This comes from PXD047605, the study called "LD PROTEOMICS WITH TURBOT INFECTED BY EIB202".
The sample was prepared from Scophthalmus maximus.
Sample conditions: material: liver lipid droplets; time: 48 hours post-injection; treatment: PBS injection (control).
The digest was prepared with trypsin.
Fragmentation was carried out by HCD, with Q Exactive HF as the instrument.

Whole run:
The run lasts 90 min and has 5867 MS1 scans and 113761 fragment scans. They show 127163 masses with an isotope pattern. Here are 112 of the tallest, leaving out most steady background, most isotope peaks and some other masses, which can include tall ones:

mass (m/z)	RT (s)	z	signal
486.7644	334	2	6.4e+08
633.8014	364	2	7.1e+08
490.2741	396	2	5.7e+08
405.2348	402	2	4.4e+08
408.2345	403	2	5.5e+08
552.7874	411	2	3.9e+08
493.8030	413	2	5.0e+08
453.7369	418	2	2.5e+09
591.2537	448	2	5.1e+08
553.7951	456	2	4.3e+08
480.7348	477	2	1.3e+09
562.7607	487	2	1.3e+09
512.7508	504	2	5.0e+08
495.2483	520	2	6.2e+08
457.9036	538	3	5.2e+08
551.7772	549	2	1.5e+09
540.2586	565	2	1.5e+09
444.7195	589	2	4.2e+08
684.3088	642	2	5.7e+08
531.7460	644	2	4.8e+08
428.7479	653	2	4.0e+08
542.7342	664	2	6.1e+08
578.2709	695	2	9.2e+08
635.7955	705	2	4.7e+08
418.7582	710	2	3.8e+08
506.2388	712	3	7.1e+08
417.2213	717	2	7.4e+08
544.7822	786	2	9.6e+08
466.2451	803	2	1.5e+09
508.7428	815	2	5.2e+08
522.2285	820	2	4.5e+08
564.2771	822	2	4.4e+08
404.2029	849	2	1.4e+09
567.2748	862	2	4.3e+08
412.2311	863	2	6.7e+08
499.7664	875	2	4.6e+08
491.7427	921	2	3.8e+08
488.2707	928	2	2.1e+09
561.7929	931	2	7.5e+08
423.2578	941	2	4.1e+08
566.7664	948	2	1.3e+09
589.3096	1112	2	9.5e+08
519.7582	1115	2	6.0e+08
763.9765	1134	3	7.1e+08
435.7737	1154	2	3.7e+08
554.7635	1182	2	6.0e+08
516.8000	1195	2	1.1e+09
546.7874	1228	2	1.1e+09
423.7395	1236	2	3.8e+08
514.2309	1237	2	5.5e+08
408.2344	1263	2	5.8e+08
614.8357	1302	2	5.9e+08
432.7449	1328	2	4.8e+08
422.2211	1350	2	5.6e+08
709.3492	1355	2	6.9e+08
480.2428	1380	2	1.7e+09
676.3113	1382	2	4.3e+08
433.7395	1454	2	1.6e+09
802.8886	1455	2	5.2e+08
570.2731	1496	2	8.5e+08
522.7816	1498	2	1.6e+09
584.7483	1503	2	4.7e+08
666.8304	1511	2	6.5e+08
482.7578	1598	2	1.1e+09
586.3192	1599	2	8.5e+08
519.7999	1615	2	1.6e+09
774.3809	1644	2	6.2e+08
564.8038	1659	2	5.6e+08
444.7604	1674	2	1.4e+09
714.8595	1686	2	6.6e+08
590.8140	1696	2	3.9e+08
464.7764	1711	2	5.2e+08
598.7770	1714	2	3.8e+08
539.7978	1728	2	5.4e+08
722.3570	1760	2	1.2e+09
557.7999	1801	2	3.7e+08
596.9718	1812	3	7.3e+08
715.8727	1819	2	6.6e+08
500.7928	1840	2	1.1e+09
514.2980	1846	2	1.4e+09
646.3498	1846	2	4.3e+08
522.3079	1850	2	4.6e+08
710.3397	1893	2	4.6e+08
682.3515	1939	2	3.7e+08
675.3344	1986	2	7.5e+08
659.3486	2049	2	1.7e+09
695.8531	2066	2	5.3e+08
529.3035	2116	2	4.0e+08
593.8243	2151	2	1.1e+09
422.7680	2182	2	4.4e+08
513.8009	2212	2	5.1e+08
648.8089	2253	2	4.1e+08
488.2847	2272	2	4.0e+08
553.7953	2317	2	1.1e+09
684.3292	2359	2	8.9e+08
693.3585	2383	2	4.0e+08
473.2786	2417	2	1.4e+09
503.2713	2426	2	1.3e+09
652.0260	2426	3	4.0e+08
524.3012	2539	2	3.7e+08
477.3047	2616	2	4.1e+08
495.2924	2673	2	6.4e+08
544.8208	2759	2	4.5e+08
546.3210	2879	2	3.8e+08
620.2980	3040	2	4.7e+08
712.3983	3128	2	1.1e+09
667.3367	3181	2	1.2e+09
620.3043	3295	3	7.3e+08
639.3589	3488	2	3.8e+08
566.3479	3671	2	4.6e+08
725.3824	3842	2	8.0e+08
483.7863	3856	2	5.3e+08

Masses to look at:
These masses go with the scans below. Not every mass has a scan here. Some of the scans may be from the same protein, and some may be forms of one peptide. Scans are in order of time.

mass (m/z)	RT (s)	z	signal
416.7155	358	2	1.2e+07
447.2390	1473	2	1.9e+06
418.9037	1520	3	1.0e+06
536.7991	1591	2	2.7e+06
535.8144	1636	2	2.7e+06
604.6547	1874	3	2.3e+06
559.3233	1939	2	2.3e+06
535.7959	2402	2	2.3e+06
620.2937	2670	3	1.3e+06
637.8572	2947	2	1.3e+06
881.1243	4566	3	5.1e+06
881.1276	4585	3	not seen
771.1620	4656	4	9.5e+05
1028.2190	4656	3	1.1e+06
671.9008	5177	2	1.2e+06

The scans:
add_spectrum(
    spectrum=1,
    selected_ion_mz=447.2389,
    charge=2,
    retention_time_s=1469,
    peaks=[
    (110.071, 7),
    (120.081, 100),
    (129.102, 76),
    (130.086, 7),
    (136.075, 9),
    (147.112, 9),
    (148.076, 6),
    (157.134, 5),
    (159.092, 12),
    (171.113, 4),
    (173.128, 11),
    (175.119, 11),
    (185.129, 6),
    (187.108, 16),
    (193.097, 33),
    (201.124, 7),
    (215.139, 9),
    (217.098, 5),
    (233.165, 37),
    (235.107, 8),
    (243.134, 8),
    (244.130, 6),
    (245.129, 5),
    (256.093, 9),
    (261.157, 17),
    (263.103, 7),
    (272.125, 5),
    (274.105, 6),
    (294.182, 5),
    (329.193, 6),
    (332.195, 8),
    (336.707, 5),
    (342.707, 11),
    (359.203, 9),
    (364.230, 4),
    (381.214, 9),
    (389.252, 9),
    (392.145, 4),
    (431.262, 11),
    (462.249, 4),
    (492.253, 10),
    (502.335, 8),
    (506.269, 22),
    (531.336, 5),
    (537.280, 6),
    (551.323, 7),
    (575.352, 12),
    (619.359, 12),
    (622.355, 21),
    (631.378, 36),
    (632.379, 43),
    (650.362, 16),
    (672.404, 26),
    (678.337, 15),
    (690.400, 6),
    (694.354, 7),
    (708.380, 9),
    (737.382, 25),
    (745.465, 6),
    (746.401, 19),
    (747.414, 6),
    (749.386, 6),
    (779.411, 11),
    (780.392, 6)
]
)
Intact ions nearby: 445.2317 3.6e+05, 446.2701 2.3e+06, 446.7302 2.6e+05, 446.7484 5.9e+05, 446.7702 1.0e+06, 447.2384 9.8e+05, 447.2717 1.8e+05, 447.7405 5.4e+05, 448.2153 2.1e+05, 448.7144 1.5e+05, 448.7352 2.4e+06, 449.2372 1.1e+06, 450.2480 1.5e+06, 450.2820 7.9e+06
Peptide matches:
- FDEILTR	very strong
Ion assignments: imm F 120.081, y1 175.119, a2 235.107, b2 263.103, y3 389.252, b3 392.145, y4 502.335, y5 631.378, y6 746.401

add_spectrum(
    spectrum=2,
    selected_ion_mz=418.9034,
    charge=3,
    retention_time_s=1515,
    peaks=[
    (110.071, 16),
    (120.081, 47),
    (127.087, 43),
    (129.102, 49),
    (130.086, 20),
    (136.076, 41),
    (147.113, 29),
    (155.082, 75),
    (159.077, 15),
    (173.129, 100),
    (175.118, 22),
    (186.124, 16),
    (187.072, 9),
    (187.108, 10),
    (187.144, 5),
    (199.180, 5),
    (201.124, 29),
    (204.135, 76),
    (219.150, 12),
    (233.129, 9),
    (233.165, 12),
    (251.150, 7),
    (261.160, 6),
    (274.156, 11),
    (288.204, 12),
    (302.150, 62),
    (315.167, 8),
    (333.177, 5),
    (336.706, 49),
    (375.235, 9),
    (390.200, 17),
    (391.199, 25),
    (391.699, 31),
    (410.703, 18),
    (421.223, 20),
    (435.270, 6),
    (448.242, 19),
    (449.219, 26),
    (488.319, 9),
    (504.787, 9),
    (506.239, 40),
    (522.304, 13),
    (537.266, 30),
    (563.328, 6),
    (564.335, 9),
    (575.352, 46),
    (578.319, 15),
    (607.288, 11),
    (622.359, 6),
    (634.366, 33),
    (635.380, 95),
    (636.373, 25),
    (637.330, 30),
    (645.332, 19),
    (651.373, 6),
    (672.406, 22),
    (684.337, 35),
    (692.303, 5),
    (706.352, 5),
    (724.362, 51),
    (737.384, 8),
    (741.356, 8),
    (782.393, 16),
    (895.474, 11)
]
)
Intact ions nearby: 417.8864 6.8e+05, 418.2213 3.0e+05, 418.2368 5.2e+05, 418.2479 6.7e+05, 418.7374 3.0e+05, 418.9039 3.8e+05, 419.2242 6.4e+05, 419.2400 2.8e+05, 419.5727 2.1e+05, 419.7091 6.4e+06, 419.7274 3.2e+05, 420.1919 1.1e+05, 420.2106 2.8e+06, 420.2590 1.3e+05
Peptide matches:
- VFILHNNELR	strong
Ion assignments: imm H 110.071, imm F 120.081, y1 175.118, a2 219.150, y2 288.204, y6^2+ 391.699, y7^2+ 448.242, y8^2+ 504.787, y9^2+ 578.319, y5 645.332, y6 782.393, y7 895.474
Looks chimeric with: YPSILSR (2+), giving y3 375.235, y4 488.319, y5 575.352, y6 672.406

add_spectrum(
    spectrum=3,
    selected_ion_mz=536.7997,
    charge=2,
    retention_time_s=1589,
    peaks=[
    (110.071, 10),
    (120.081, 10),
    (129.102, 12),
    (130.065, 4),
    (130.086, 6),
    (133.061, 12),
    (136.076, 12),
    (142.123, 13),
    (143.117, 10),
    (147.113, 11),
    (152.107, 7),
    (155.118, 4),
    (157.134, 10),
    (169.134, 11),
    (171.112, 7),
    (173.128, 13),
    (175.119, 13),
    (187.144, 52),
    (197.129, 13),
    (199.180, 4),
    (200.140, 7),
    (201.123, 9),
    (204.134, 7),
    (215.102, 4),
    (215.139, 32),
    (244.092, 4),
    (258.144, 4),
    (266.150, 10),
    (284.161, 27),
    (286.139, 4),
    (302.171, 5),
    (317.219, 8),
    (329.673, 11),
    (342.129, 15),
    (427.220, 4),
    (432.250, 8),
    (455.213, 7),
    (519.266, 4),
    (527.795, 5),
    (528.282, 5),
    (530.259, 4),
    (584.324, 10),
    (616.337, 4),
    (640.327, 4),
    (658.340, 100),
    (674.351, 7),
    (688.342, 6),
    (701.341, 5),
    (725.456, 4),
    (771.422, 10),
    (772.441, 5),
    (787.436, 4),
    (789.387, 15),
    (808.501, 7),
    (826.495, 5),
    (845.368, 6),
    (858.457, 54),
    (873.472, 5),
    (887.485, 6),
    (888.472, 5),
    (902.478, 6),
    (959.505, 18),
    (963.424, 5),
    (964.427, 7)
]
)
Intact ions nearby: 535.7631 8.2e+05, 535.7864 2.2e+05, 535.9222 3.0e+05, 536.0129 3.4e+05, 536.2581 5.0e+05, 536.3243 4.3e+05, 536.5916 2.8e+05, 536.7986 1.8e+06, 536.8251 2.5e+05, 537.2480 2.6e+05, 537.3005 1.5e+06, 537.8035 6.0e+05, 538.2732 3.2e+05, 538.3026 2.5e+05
Peptide matches:
- LTSLPEDIGK	very strong
Ion assignments: y1-H2O 129.102, y1-NH3 130.086, IG-CO internal 143.117, y1 147.113, IG internal 171.112, SL-CO internal 173.128, a2 187.144, b2-H2O 197.129, SL internal 201.123, y2 204.134, b2 215.139, b3-H2O 284.161, DIG internal 286.139, b3 302.171, y3 317.219, y6^2+ 329.673, PED internal 342.129, SLPE internal 427.220, y4 432.250, LPED internal 455.213, precursor-H2O^2+ 527.795, precursor-NH3^2+ 528.282, y6-H2O 640.327, y6 658.340, y7 771.422, y8 858.457, y9 959.505

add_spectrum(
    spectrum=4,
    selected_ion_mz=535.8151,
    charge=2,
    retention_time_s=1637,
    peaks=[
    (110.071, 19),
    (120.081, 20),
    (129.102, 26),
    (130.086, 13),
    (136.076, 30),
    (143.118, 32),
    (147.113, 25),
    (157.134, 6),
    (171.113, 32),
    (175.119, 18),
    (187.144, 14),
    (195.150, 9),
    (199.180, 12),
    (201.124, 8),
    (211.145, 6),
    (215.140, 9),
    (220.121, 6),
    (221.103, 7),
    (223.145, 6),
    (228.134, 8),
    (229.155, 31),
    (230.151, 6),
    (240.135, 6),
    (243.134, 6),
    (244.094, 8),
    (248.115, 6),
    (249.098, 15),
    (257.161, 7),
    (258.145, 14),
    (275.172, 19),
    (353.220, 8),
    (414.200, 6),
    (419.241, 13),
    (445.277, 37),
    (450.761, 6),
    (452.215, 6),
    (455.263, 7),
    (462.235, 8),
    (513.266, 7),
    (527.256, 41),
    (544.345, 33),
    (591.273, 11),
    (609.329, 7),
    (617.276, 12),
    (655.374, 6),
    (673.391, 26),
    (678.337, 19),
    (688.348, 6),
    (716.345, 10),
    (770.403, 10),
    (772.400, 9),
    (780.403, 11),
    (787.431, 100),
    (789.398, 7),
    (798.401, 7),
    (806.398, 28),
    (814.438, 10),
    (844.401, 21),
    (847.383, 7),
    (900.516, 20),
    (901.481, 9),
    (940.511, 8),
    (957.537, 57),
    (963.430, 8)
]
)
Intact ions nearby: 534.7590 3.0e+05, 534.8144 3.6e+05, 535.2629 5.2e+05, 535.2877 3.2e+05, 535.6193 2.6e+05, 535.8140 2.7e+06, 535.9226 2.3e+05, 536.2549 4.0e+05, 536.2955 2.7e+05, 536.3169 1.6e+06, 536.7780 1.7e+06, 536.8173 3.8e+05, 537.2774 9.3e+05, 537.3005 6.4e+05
Peptide matches:
- LGINEVGIQK	very strong
Ion assignments: y1-H2O 129.102, y1-NH3 130.086, a2 143.118, y1 147.113, b2 171.113, IN internal 228.134, NE internal 244.094, y2-H2O 257.161, y2-NH3 258.145, y2 275.172, GINE internal 414.200, y4 445.277, y8^2+ 450.761, y5 544.345, b6-NH3 609.329, y6-H2O 655.374, y6 673.391, y7-NH3 770.403, y7 787.431, y8 900.516, y9-NH3 940.511, y9 957.537

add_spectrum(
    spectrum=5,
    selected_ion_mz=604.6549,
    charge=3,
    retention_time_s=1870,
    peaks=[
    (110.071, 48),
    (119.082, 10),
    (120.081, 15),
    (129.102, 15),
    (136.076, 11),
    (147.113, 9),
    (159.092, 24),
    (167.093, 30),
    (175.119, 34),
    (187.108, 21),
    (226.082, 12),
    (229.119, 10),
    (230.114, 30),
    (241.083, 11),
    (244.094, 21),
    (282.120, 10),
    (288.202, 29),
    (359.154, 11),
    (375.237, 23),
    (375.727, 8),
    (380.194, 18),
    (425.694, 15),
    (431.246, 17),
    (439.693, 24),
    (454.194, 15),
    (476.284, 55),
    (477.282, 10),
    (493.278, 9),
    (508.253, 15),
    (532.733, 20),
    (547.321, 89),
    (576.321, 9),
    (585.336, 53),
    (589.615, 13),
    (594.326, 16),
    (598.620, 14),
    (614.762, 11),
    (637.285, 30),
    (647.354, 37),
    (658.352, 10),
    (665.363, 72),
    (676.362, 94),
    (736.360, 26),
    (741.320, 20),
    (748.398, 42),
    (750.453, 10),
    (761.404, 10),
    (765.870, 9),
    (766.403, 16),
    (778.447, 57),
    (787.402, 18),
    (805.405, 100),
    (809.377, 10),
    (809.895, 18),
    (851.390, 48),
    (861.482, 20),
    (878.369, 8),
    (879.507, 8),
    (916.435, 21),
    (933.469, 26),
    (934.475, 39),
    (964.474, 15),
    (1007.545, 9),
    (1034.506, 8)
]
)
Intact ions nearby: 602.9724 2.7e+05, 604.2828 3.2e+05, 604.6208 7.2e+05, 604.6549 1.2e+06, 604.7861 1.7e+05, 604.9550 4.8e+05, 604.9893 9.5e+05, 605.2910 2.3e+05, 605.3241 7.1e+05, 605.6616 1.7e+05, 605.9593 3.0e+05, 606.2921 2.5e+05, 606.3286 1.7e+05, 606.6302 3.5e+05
Peptide matches:
- LEHLTAITQEEATSLR	very strong
Ion assignments: imm H 110.071, y1 175.119, TQ internal 230.114, y2 288.202, TQE internal 359.154, y3 375.237, b3 380.194, b8-H2O^2+ 431.246, y4 476.284, b4 493.278, y5 547.321, b5-H2O 576.321, b5 594.326, b6-H2O 647.354, y6-H2O 658.352, b6 665.363, y6 676.362, a7 750.453, b7 778.447, y7-H2O 787.402, y7 805.405, b8-H2O 861.482, y8-NH3 916.435, y8 933.469, b9 1007.545, y9 1034.506

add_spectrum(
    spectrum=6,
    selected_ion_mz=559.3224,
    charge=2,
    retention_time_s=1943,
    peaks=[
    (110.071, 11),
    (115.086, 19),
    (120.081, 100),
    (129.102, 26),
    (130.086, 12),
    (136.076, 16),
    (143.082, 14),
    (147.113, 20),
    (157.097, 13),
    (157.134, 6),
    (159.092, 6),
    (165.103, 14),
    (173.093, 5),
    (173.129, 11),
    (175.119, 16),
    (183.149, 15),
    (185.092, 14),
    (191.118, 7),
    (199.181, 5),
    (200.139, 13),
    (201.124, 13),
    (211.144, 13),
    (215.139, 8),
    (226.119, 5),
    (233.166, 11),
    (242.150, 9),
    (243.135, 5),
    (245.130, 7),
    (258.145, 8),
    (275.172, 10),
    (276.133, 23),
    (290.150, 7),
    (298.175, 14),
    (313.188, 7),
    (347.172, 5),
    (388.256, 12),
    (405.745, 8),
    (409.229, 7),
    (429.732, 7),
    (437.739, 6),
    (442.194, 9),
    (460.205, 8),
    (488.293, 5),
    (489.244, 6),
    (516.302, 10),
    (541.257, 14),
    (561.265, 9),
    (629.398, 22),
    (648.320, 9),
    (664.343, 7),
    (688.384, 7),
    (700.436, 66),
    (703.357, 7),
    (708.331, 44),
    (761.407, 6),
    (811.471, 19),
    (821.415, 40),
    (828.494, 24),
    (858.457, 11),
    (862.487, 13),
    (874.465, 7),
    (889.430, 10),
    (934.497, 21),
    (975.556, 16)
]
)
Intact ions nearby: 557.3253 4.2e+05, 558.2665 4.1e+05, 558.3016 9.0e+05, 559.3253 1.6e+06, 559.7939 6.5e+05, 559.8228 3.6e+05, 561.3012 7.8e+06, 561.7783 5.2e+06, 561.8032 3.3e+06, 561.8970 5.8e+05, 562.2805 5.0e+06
Peptide matches:
- AAFQALQLQK	very strong
Ion assignments: a2 115.086, imm F 120.081, y1-H2O 129.102, y1-NH3 130.086, b2 143.082, y1 147.113, y2-NH3 258.145, y2 275.172, b3 290.150, QAL internal 313.188, AFQ internal 347.172, y3 388.256, b5 489.244, y5 629.398, y6 700.436, y7-NH3 811.471, y7 828.494, y8 975.556
Looks chimeric with: SPLLFEQER (2+), giving y1 175.119, b2 185.092, b3 298.175, y4 561.265, y5 708.331, y6 821.415, y7 934.497

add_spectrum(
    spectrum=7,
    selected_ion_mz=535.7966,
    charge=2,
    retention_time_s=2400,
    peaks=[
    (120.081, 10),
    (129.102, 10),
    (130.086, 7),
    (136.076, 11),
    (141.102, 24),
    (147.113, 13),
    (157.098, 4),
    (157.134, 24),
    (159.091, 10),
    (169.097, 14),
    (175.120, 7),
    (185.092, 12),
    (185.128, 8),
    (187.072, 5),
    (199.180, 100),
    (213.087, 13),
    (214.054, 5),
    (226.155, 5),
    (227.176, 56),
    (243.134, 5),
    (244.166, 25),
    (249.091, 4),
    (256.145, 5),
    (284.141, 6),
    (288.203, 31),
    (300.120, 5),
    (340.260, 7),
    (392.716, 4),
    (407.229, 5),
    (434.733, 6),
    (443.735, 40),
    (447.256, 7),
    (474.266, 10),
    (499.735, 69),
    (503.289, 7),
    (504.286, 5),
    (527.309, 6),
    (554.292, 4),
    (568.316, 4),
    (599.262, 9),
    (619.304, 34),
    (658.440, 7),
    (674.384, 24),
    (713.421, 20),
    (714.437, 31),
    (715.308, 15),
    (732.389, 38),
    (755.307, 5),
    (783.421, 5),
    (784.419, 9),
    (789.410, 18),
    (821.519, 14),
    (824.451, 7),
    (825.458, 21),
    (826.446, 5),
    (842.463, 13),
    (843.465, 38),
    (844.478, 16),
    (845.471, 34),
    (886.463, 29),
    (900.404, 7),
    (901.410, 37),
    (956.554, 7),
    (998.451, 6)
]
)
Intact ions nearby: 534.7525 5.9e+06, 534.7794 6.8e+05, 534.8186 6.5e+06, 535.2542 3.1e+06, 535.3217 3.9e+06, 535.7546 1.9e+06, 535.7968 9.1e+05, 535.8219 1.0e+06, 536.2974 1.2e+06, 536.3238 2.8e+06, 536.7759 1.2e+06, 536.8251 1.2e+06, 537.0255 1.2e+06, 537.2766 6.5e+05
Peptide matches:
- ALPDSIADLR	very strong
Ion assignments: a2 157.134, y1 175.120, b2 185.128, y2 288.203, y8-H2O^2+ 434.733, y8^2+ 443.735, y4 474.266, y6 674.384, y7 789.410, y8 886.463

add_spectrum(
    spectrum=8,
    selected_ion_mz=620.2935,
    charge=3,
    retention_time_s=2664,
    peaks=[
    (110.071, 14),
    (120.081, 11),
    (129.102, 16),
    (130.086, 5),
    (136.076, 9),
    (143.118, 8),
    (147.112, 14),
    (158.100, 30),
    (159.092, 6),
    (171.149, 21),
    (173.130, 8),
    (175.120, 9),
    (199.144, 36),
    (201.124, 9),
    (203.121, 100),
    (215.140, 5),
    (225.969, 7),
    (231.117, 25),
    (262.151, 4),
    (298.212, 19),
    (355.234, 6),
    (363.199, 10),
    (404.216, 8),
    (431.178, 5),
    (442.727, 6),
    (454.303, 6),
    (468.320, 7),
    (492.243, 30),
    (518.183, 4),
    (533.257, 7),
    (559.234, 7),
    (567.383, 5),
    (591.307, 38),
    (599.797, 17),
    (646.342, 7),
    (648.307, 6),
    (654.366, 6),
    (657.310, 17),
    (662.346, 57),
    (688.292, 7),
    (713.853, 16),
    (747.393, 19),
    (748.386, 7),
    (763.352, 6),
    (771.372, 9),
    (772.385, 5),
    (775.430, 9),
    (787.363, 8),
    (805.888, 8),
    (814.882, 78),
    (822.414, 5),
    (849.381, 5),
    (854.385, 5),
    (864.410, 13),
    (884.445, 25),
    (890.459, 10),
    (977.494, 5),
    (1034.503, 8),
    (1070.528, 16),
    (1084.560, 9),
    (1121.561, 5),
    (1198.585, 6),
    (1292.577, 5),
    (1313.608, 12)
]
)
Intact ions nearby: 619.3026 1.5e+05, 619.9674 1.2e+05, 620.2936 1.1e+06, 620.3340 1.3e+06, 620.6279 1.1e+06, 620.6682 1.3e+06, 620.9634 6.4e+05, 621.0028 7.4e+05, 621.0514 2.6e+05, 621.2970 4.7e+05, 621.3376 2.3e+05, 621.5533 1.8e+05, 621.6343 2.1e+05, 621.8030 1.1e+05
Peptide matches: no confident match
Some peaks fit a peptide that may have been co-isolated: VVVVGIGNSGSDIAVETSR (3+), giving y1 175.120, b2 199.144, y2 262.151, b3 298.212, y3 363.199, b5 454.303, y4 492.243, b6 567.383, y5 591.307, y6 662.346, y7 775.430, y8 890.459, y9 977.494, b12 1084.560

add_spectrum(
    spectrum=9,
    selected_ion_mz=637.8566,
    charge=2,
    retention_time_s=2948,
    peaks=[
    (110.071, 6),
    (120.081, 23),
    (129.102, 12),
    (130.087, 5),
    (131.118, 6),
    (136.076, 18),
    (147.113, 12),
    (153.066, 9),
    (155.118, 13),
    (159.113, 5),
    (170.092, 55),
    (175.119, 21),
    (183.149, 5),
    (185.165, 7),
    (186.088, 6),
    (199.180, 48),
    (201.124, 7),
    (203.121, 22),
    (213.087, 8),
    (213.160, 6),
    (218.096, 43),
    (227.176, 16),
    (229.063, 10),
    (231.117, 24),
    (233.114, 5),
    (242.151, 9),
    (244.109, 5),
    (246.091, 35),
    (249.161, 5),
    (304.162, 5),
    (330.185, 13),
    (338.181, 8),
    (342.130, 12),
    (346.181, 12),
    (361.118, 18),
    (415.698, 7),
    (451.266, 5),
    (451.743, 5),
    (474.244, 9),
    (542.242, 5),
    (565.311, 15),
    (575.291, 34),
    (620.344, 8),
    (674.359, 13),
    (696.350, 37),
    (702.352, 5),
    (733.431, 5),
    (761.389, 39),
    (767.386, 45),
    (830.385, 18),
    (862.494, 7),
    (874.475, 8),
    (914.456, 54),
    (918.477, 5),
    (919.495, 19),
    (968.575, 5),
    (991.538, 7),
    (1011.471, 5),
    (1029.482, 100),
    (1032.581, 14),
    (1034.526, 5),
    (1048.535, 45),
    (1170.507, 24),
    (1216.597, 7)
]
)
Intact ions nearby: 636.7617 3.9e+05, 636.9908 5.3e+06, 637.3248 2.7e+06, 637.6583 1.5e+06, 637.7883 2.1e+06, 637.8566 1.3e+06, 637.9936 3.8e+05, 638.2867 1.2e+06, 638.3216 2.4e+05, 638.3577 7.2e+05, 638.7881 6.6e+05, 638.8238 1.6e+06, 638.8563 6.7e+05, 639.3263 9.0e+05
Peptide matches:
- LIEGELMQLTK	strong
Ion assignments: y1-H2O 129.102, y1-NH3 130.087, y1 147.113, a2 199.180, b2 227.176, y5 620.344, y6 733.431, y8 919.495, y9 1048.535
Looks chimeric with: NMDFAMNLYR (2+), giving y1 175.119, b2 246.091, y2 338.181, b3 361.118, y3 451.266, y4 565.311, y5 696.350, y6 767.386, y7 914.456, y8 1029.482

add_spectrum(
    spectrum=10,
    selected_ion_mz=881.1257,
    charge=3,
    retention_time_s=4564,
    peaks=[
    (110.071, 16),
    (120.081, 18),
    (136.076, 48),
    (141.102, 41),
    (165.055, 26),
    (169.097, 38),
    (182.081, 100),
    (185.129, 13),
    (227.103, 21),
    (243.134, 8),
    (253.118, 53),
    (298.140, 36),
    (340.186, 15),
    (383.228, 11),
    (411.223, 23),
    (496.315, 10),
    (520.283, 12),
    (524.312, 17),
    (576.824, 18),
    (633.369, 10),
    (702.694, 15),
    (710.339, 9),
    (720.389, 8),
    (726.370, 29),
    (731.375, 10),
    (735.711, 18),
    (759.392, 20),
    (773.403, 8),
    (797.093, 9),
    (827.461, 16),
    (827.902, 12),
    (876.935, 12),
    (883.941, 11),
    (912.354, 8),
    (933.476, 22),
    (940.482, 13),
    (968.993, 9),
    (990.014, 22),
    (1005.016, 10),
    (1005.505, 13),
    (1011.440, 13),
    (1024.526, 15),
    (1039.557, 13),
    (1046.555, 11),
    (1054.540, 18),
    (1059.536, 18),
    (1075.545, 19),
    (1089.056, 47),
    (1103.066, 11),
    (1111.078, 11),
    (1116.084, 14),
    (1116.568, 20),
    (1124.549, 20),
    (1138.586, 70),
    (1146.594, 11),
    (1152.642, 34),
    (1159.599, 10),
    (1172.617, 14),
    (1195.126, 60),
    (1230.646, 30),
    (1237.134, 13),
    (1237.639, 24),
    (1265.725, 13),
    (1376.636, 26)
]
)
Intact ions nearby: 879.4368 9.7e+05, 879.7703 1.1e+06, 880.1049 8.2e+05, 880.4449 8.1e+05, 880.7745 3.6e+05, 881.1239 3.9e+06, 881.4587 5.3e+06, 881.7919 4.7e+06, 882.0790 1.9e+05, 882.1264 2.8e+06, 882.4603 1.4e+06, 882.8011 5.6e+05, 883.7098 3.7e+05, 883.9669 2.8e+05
Peptide matches:
- APELLFRPDLIGDESSGIHEVLAY	very strong
Ion assignments: imm H 110.071, imm F 120.081, imm Y 136.076, a2 141.102, b2 169.097, y1 182.081, LA internal 185.129, PE internal 227.103, EL internal 243.134, y2 253.118, b3 298.140, PEL internal 340.186, a4 383.228, b4 411.223, a5 496.315, b9^2+ 520.283, b5 524.312, b10^2+ 576.824, b11^2+ 633.369, y6 731.375, b19^2+ 1024.526, b9 1039.557, y19^2+ 1059.536, y10 1075.545, b20^2+ 1089.056, y20^2+ 1116.084, b21^2+ 1138.586, b10 1152.642, y21^2+ 1172.617, b22^2+ 1195.126, b23^2+ 1230.646, y22^2+ 1237.134, y22^2+ isotope 1237.639, b11 1265.725, y13 1376.636

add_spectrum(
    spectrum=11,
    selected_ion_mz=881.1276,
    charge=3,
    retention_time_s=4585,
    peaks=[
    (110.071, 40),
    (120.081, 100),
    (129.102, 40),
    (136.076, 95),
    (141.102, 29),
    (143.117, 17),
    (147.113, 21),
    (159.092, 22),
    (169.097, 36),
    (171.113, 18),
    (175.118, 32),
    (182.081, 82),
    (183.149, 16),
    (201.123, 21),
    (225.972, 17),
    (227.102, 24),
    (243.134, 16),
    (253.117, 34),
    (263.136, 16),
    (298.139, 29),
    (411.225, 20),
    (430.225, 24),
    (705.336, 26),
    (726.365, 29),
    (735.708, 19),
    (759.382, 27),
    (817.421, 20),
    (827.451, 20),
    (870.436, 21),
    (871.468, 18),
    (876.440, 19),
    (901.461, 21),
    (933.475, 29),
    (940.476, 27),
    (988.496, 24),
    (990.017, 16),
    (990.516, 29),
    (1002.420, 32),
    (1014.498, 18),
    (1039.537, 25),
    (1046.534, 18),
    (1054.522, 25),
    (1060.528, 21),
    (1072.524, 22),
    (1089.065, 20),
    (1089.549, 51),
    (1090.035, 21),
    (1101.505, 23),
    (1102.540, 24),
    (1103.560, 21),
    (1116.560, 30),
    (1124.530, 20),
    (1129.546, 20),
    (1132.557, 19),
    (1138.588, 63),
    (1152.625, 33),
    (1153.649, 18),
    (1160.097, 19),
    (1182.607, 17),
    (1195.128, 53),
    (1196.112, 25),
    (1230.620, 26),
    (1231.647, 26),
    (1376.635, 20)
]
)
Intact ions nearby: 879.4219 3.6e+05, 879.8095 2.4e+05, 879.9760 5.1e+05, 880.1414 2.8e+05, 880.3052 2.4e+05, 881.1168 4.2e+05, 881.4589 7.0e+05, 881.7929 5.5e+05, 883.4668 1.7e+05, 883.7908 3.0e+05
The same precursor as scan 10 and at about the same time. The peaks in common include scan 10's b10, b20^2+, b21^2+, b22^2+, b23^2+, y1, y2 and y13.
Peptide matches:
- APELLFRPDLIGDESSGIHEVLAY	very strong
Ion assignments: imm H 110.071, imm F 120.081, imm Y 136.076, a2 141.102, IG-CO internal 143.117, b2 169.097, IG internal 171.113, y1 182.081, PE internal 227.102, EL internal 243.134, y2 253.117, b3 298.139, b4 411.225, y8 901.461, y9 988.496, b9 1039.537, b20^2+ 1089.065, b21^2+ 1138.588, b10 1152.625, b22^2+ 1195.128, b23^2+ 1230.620, y13 1376.635

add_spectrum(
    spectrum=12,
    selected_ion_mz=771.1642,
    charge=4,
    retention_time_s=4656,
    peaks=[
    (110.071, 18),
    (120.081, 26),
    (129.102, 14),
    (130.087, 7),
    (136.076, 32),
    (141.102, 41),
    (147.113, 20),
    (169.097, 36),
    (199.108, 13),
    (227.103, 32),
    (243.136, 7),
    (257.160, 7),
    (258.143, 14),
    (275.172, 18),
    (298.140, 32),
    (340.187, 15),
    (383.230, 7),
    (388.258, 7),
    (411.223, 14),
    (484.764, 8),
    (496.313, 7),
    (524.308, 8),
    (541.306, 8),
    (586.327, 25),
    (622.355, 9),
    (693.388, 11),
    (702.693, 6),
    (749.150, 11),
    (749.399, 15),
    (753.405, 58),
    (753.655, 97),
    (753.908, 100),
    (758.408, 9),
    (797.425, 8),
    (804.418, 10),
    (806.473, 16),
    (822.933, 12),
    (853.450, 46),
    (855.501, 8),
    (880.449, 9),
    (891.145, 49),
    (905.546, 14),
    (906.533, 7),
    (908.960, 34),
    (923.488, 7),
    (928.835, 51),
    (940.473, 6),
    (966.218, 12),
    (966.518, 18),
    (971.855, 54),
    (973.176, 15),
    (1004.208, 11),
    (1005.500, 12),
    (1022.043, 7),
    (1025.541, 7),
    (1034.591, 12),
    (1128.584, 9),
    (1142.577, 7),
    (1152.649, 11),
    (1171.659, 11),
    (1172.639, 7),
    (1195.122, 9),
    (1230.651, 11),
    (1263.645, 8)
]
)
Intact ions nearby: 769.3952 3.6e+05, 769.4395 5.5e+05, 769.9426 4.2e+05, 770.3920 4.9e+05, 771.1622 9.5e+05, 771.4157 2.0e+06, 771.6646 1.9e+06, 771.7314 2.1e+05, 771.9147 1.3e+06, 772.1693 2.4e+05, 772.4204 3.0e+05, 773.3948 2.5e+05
Relative to scan 11, this peptide measures about 440.27 Da heavier. Recurring here: that scan's b2, b3, b4, b10 and b22^2+. Moved by the same mass: that scan's y1 to 622.355 (y5 here), y2 to 693.388 (y6 here).
Peptide matches:
- APELLFRPDLIGDESSGIHEVLAYAIQK	very strong
Ion assignments: imm H 110.071, imm F 120.081, y1-H2O 129.102, y1-NH3 130.087, imm Y 136.076, a2 141.102, y1 147.113, b2 169.097, PE-CO internal 199.108, PE internal 227.103, EL internal 243.136, y2-H2O 257.160, y2-NH3 258.143, y2 275.172, b3 298.140, PEL internal 340.187, a4 383.230, y3 388.258, b4 411.223, a5 496.313, b5 524.308, y10^2+ 586.327, y5 622.355, y6 693.388, y14-H2O^2+ 749.399, y27^4+ 753.405, y27^4+ isotope 753.655, y27^4+ 2nd isotope 753.908, y14^2+ 758.408, y22^3+ 804.418, y7 806.473, y15^2+ 822.933, y23^3+ 853.450, y16^2+ 880.449, y24^3+ 891.145, y8 905.546, b8-H2O 906.533, y17^2+ 908.960, y25^3+ 928.835, y26^3+ 971.855, y27^3+ 1004.208, y19^2+ 1022.043, y9 1034.591, b10 1152.649, y10 1171.659, b22^2+ 1195.122, b23^2+ 1230.651

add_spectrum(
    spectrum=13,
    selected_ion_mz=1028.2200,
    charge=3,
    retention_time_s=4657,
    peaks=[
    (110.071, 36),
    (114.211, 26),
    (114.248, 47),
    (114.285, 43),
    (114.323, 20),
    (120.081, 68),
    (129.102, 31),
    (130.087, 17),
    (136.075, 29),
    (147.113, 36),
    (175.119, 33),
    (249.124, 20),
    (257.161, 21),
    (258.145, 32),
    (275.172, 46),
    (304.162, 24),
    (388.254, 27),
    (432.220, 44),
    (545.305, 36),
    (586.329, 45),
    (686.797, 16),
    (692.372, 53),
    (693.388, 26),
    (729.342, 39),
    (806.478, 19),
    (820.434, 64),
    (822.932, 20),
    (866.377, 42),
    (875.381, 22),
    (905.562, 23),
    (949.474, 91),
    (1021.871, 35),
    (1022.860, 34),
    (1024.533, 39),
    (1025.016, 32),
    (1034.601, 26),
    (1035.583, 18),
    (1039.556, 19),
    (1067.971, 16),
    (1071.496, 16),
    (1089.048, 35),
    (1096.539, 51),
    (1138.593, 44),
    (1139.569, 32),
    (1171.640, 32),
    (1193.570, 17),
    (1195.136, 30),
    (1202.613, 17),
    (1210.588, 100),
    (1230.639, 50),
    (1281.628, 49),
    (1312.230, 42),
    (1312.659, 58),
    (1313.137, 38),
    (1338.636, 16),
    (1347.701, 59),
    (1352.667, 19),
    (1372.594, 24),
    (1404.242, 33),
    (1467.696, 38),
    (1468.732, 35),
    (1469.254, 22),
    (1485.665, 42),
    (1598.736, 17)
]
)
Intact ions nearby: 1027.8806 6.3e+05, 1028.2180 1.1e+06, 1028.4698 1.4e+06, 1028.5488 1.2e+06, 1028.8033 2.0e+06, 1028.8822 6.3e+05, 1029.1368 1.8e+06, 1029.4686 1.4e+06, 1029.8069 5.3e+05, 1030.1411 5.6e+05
Peptide matches:
- APELLFRPDLIGDESSGIHEVLAYAIQK isolated at M+1	strong
Ion assignments: imm H 110.071, imm F 120.081, y1-H2O 129.102, y1-NH3 130.087, imm Y 136.075, y1 147.113, y2-H2O 257.161, y2-NH3 258.145, y2 275.172, y3 388.254, y10^2+ 586.329, y6 693.388, y7 806.478, y15^2+ 822.932, y8 905.562, precursor-H2O^3+ 1021.871, b19^2+ 1024.533, y9 1034.601, b9 1039.556, b20^2+ 1089.048, b21^2+ 1138.593, y10 1171.640, b22^2+ 1195.136, b23^2+ 1230.639, b25^2+ 1347.701, b26^2+ 1404.242

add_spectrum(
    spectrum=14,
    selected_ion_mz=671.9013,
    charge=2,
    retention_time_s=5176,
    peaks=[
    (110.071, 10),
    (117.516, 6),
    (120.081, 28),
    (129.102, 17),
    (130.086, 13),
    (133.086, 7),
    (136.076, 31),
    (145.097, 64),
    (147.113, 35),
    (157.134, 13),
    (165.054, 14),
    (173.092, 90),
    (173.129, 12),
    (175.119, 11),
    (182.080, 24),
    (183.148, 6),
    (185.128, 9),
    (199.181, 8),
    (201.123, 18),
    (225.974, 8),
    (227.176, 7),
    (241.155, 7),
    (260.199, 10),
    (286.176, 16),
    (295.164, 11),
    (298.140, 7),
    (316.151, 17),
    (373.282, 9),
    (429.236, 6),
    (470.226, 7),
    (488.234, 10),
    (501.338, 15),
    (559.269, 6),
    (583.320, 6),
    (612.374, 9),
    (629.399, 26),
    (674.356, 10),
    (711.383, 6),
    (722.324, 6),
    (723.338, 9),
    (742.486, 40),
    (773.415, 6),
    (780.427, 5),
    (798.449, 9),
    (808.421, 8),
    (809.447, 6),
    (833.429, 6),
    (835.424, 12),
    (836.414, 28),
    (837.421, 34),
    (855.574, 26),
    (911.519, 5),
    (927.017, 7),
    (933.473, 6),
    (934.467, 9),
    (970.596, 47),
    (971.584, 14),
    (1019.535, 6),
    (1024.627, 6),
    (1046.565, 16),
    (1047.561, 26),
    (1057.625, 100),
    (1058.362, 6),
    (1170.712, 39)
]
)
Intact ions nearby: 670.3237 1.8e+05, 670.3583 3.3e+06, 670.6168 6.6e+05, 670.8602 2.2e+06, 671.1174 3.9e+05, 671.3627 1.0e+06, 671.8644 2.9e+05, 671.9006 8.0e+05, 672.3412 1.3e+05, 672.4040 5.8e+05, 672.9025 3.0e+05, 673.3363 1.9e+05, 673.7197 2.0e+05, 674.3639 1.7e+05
Peptide matches:
- TALSDLLQQLLK	very strong
Ion assignments: y1-H2O 129.102, y1-NH3 130.086, a2 145.097, y1 147.113, AL-CO internal 157.134, b2 173.092, LS-CO internal 173.129, AL internal 185.128, LL-CO internal 199.181, LS internal 201.123, LL internal 227.176, y2 260.199, b3 286.176, LSD-H2O internal 298.140, LSD internal 316.151, y3 373.282, LSDL internal 429.236, b5-H2O 470.226, b5 488.234, y4 501.338, b6-H2O 583.320, y5-NH3 612.374, y5 629.399, y6 742.486, y7 855.574, y8 970.596, y9 1057.625, y10 1170.712

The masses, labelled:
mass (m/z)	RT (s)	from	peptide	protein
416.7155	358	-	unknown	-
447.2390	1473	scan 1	FDEILTR	creatine kinase (A0A6A4SYS4)
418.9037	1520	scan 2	VFILHNNELR	creatine kinase (A0A6A4SYS4)
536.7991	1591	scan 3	LTSLPEDIGK	creatine kinase (A0A6A4SYS4)
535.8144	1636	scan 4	LGINEVGIQK	creatine kinase (A0A6A4SYS4)
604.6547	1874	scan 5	LEHLTAITQEEATSLR	creatine kinase (A0A6A4SYS4)
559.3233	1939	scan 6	AAFQALQLQK	creatine kinase (A0A6A4SYS4)
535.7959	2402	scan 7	ALPDSIADLR	creatine kinase (A0A6A4SYS4)
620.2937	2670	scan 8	unknown	-
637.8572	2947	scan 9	LIEGELMQLTK	creatine kinase (A0A6A4SYS4)
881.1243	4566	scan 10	APELLFRPDLIGDESSGIHEVLAY	creatine kinase (A0A6A4SYS4)
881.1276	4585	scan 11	APELLFRPDLIGDESSGIHEVLAY	creatine kinase (A0A6A4SYS4)
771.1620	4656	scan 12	APELLFRPDLIGDESSGIHEVLAYAIQK	creatine kinase (A0A6A4SYS4)
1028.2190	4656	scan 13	APELLFRPDLIGDESSGIHEVLAYAIQK isolated at M+1	creatine kinase (A0A6A4SYS4)
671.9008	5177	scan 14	TALSDLLQQLLK	creatine kinase (A0A6A4SYS4)

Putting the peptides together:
- Scans 1, 2, 3, 4, 5, 6, 7, 9, 10, 11, 12, 13 and 14: 11 peptides of creatine kinase (F2P81_009281, A0A6A4SYS4). These scans cover residues 114-123, 148-157, 173-182, 414-429, 503-512, 525-535, 557-568, 647-656, 1052-1079 and 1492-1498 of its 1565 residues.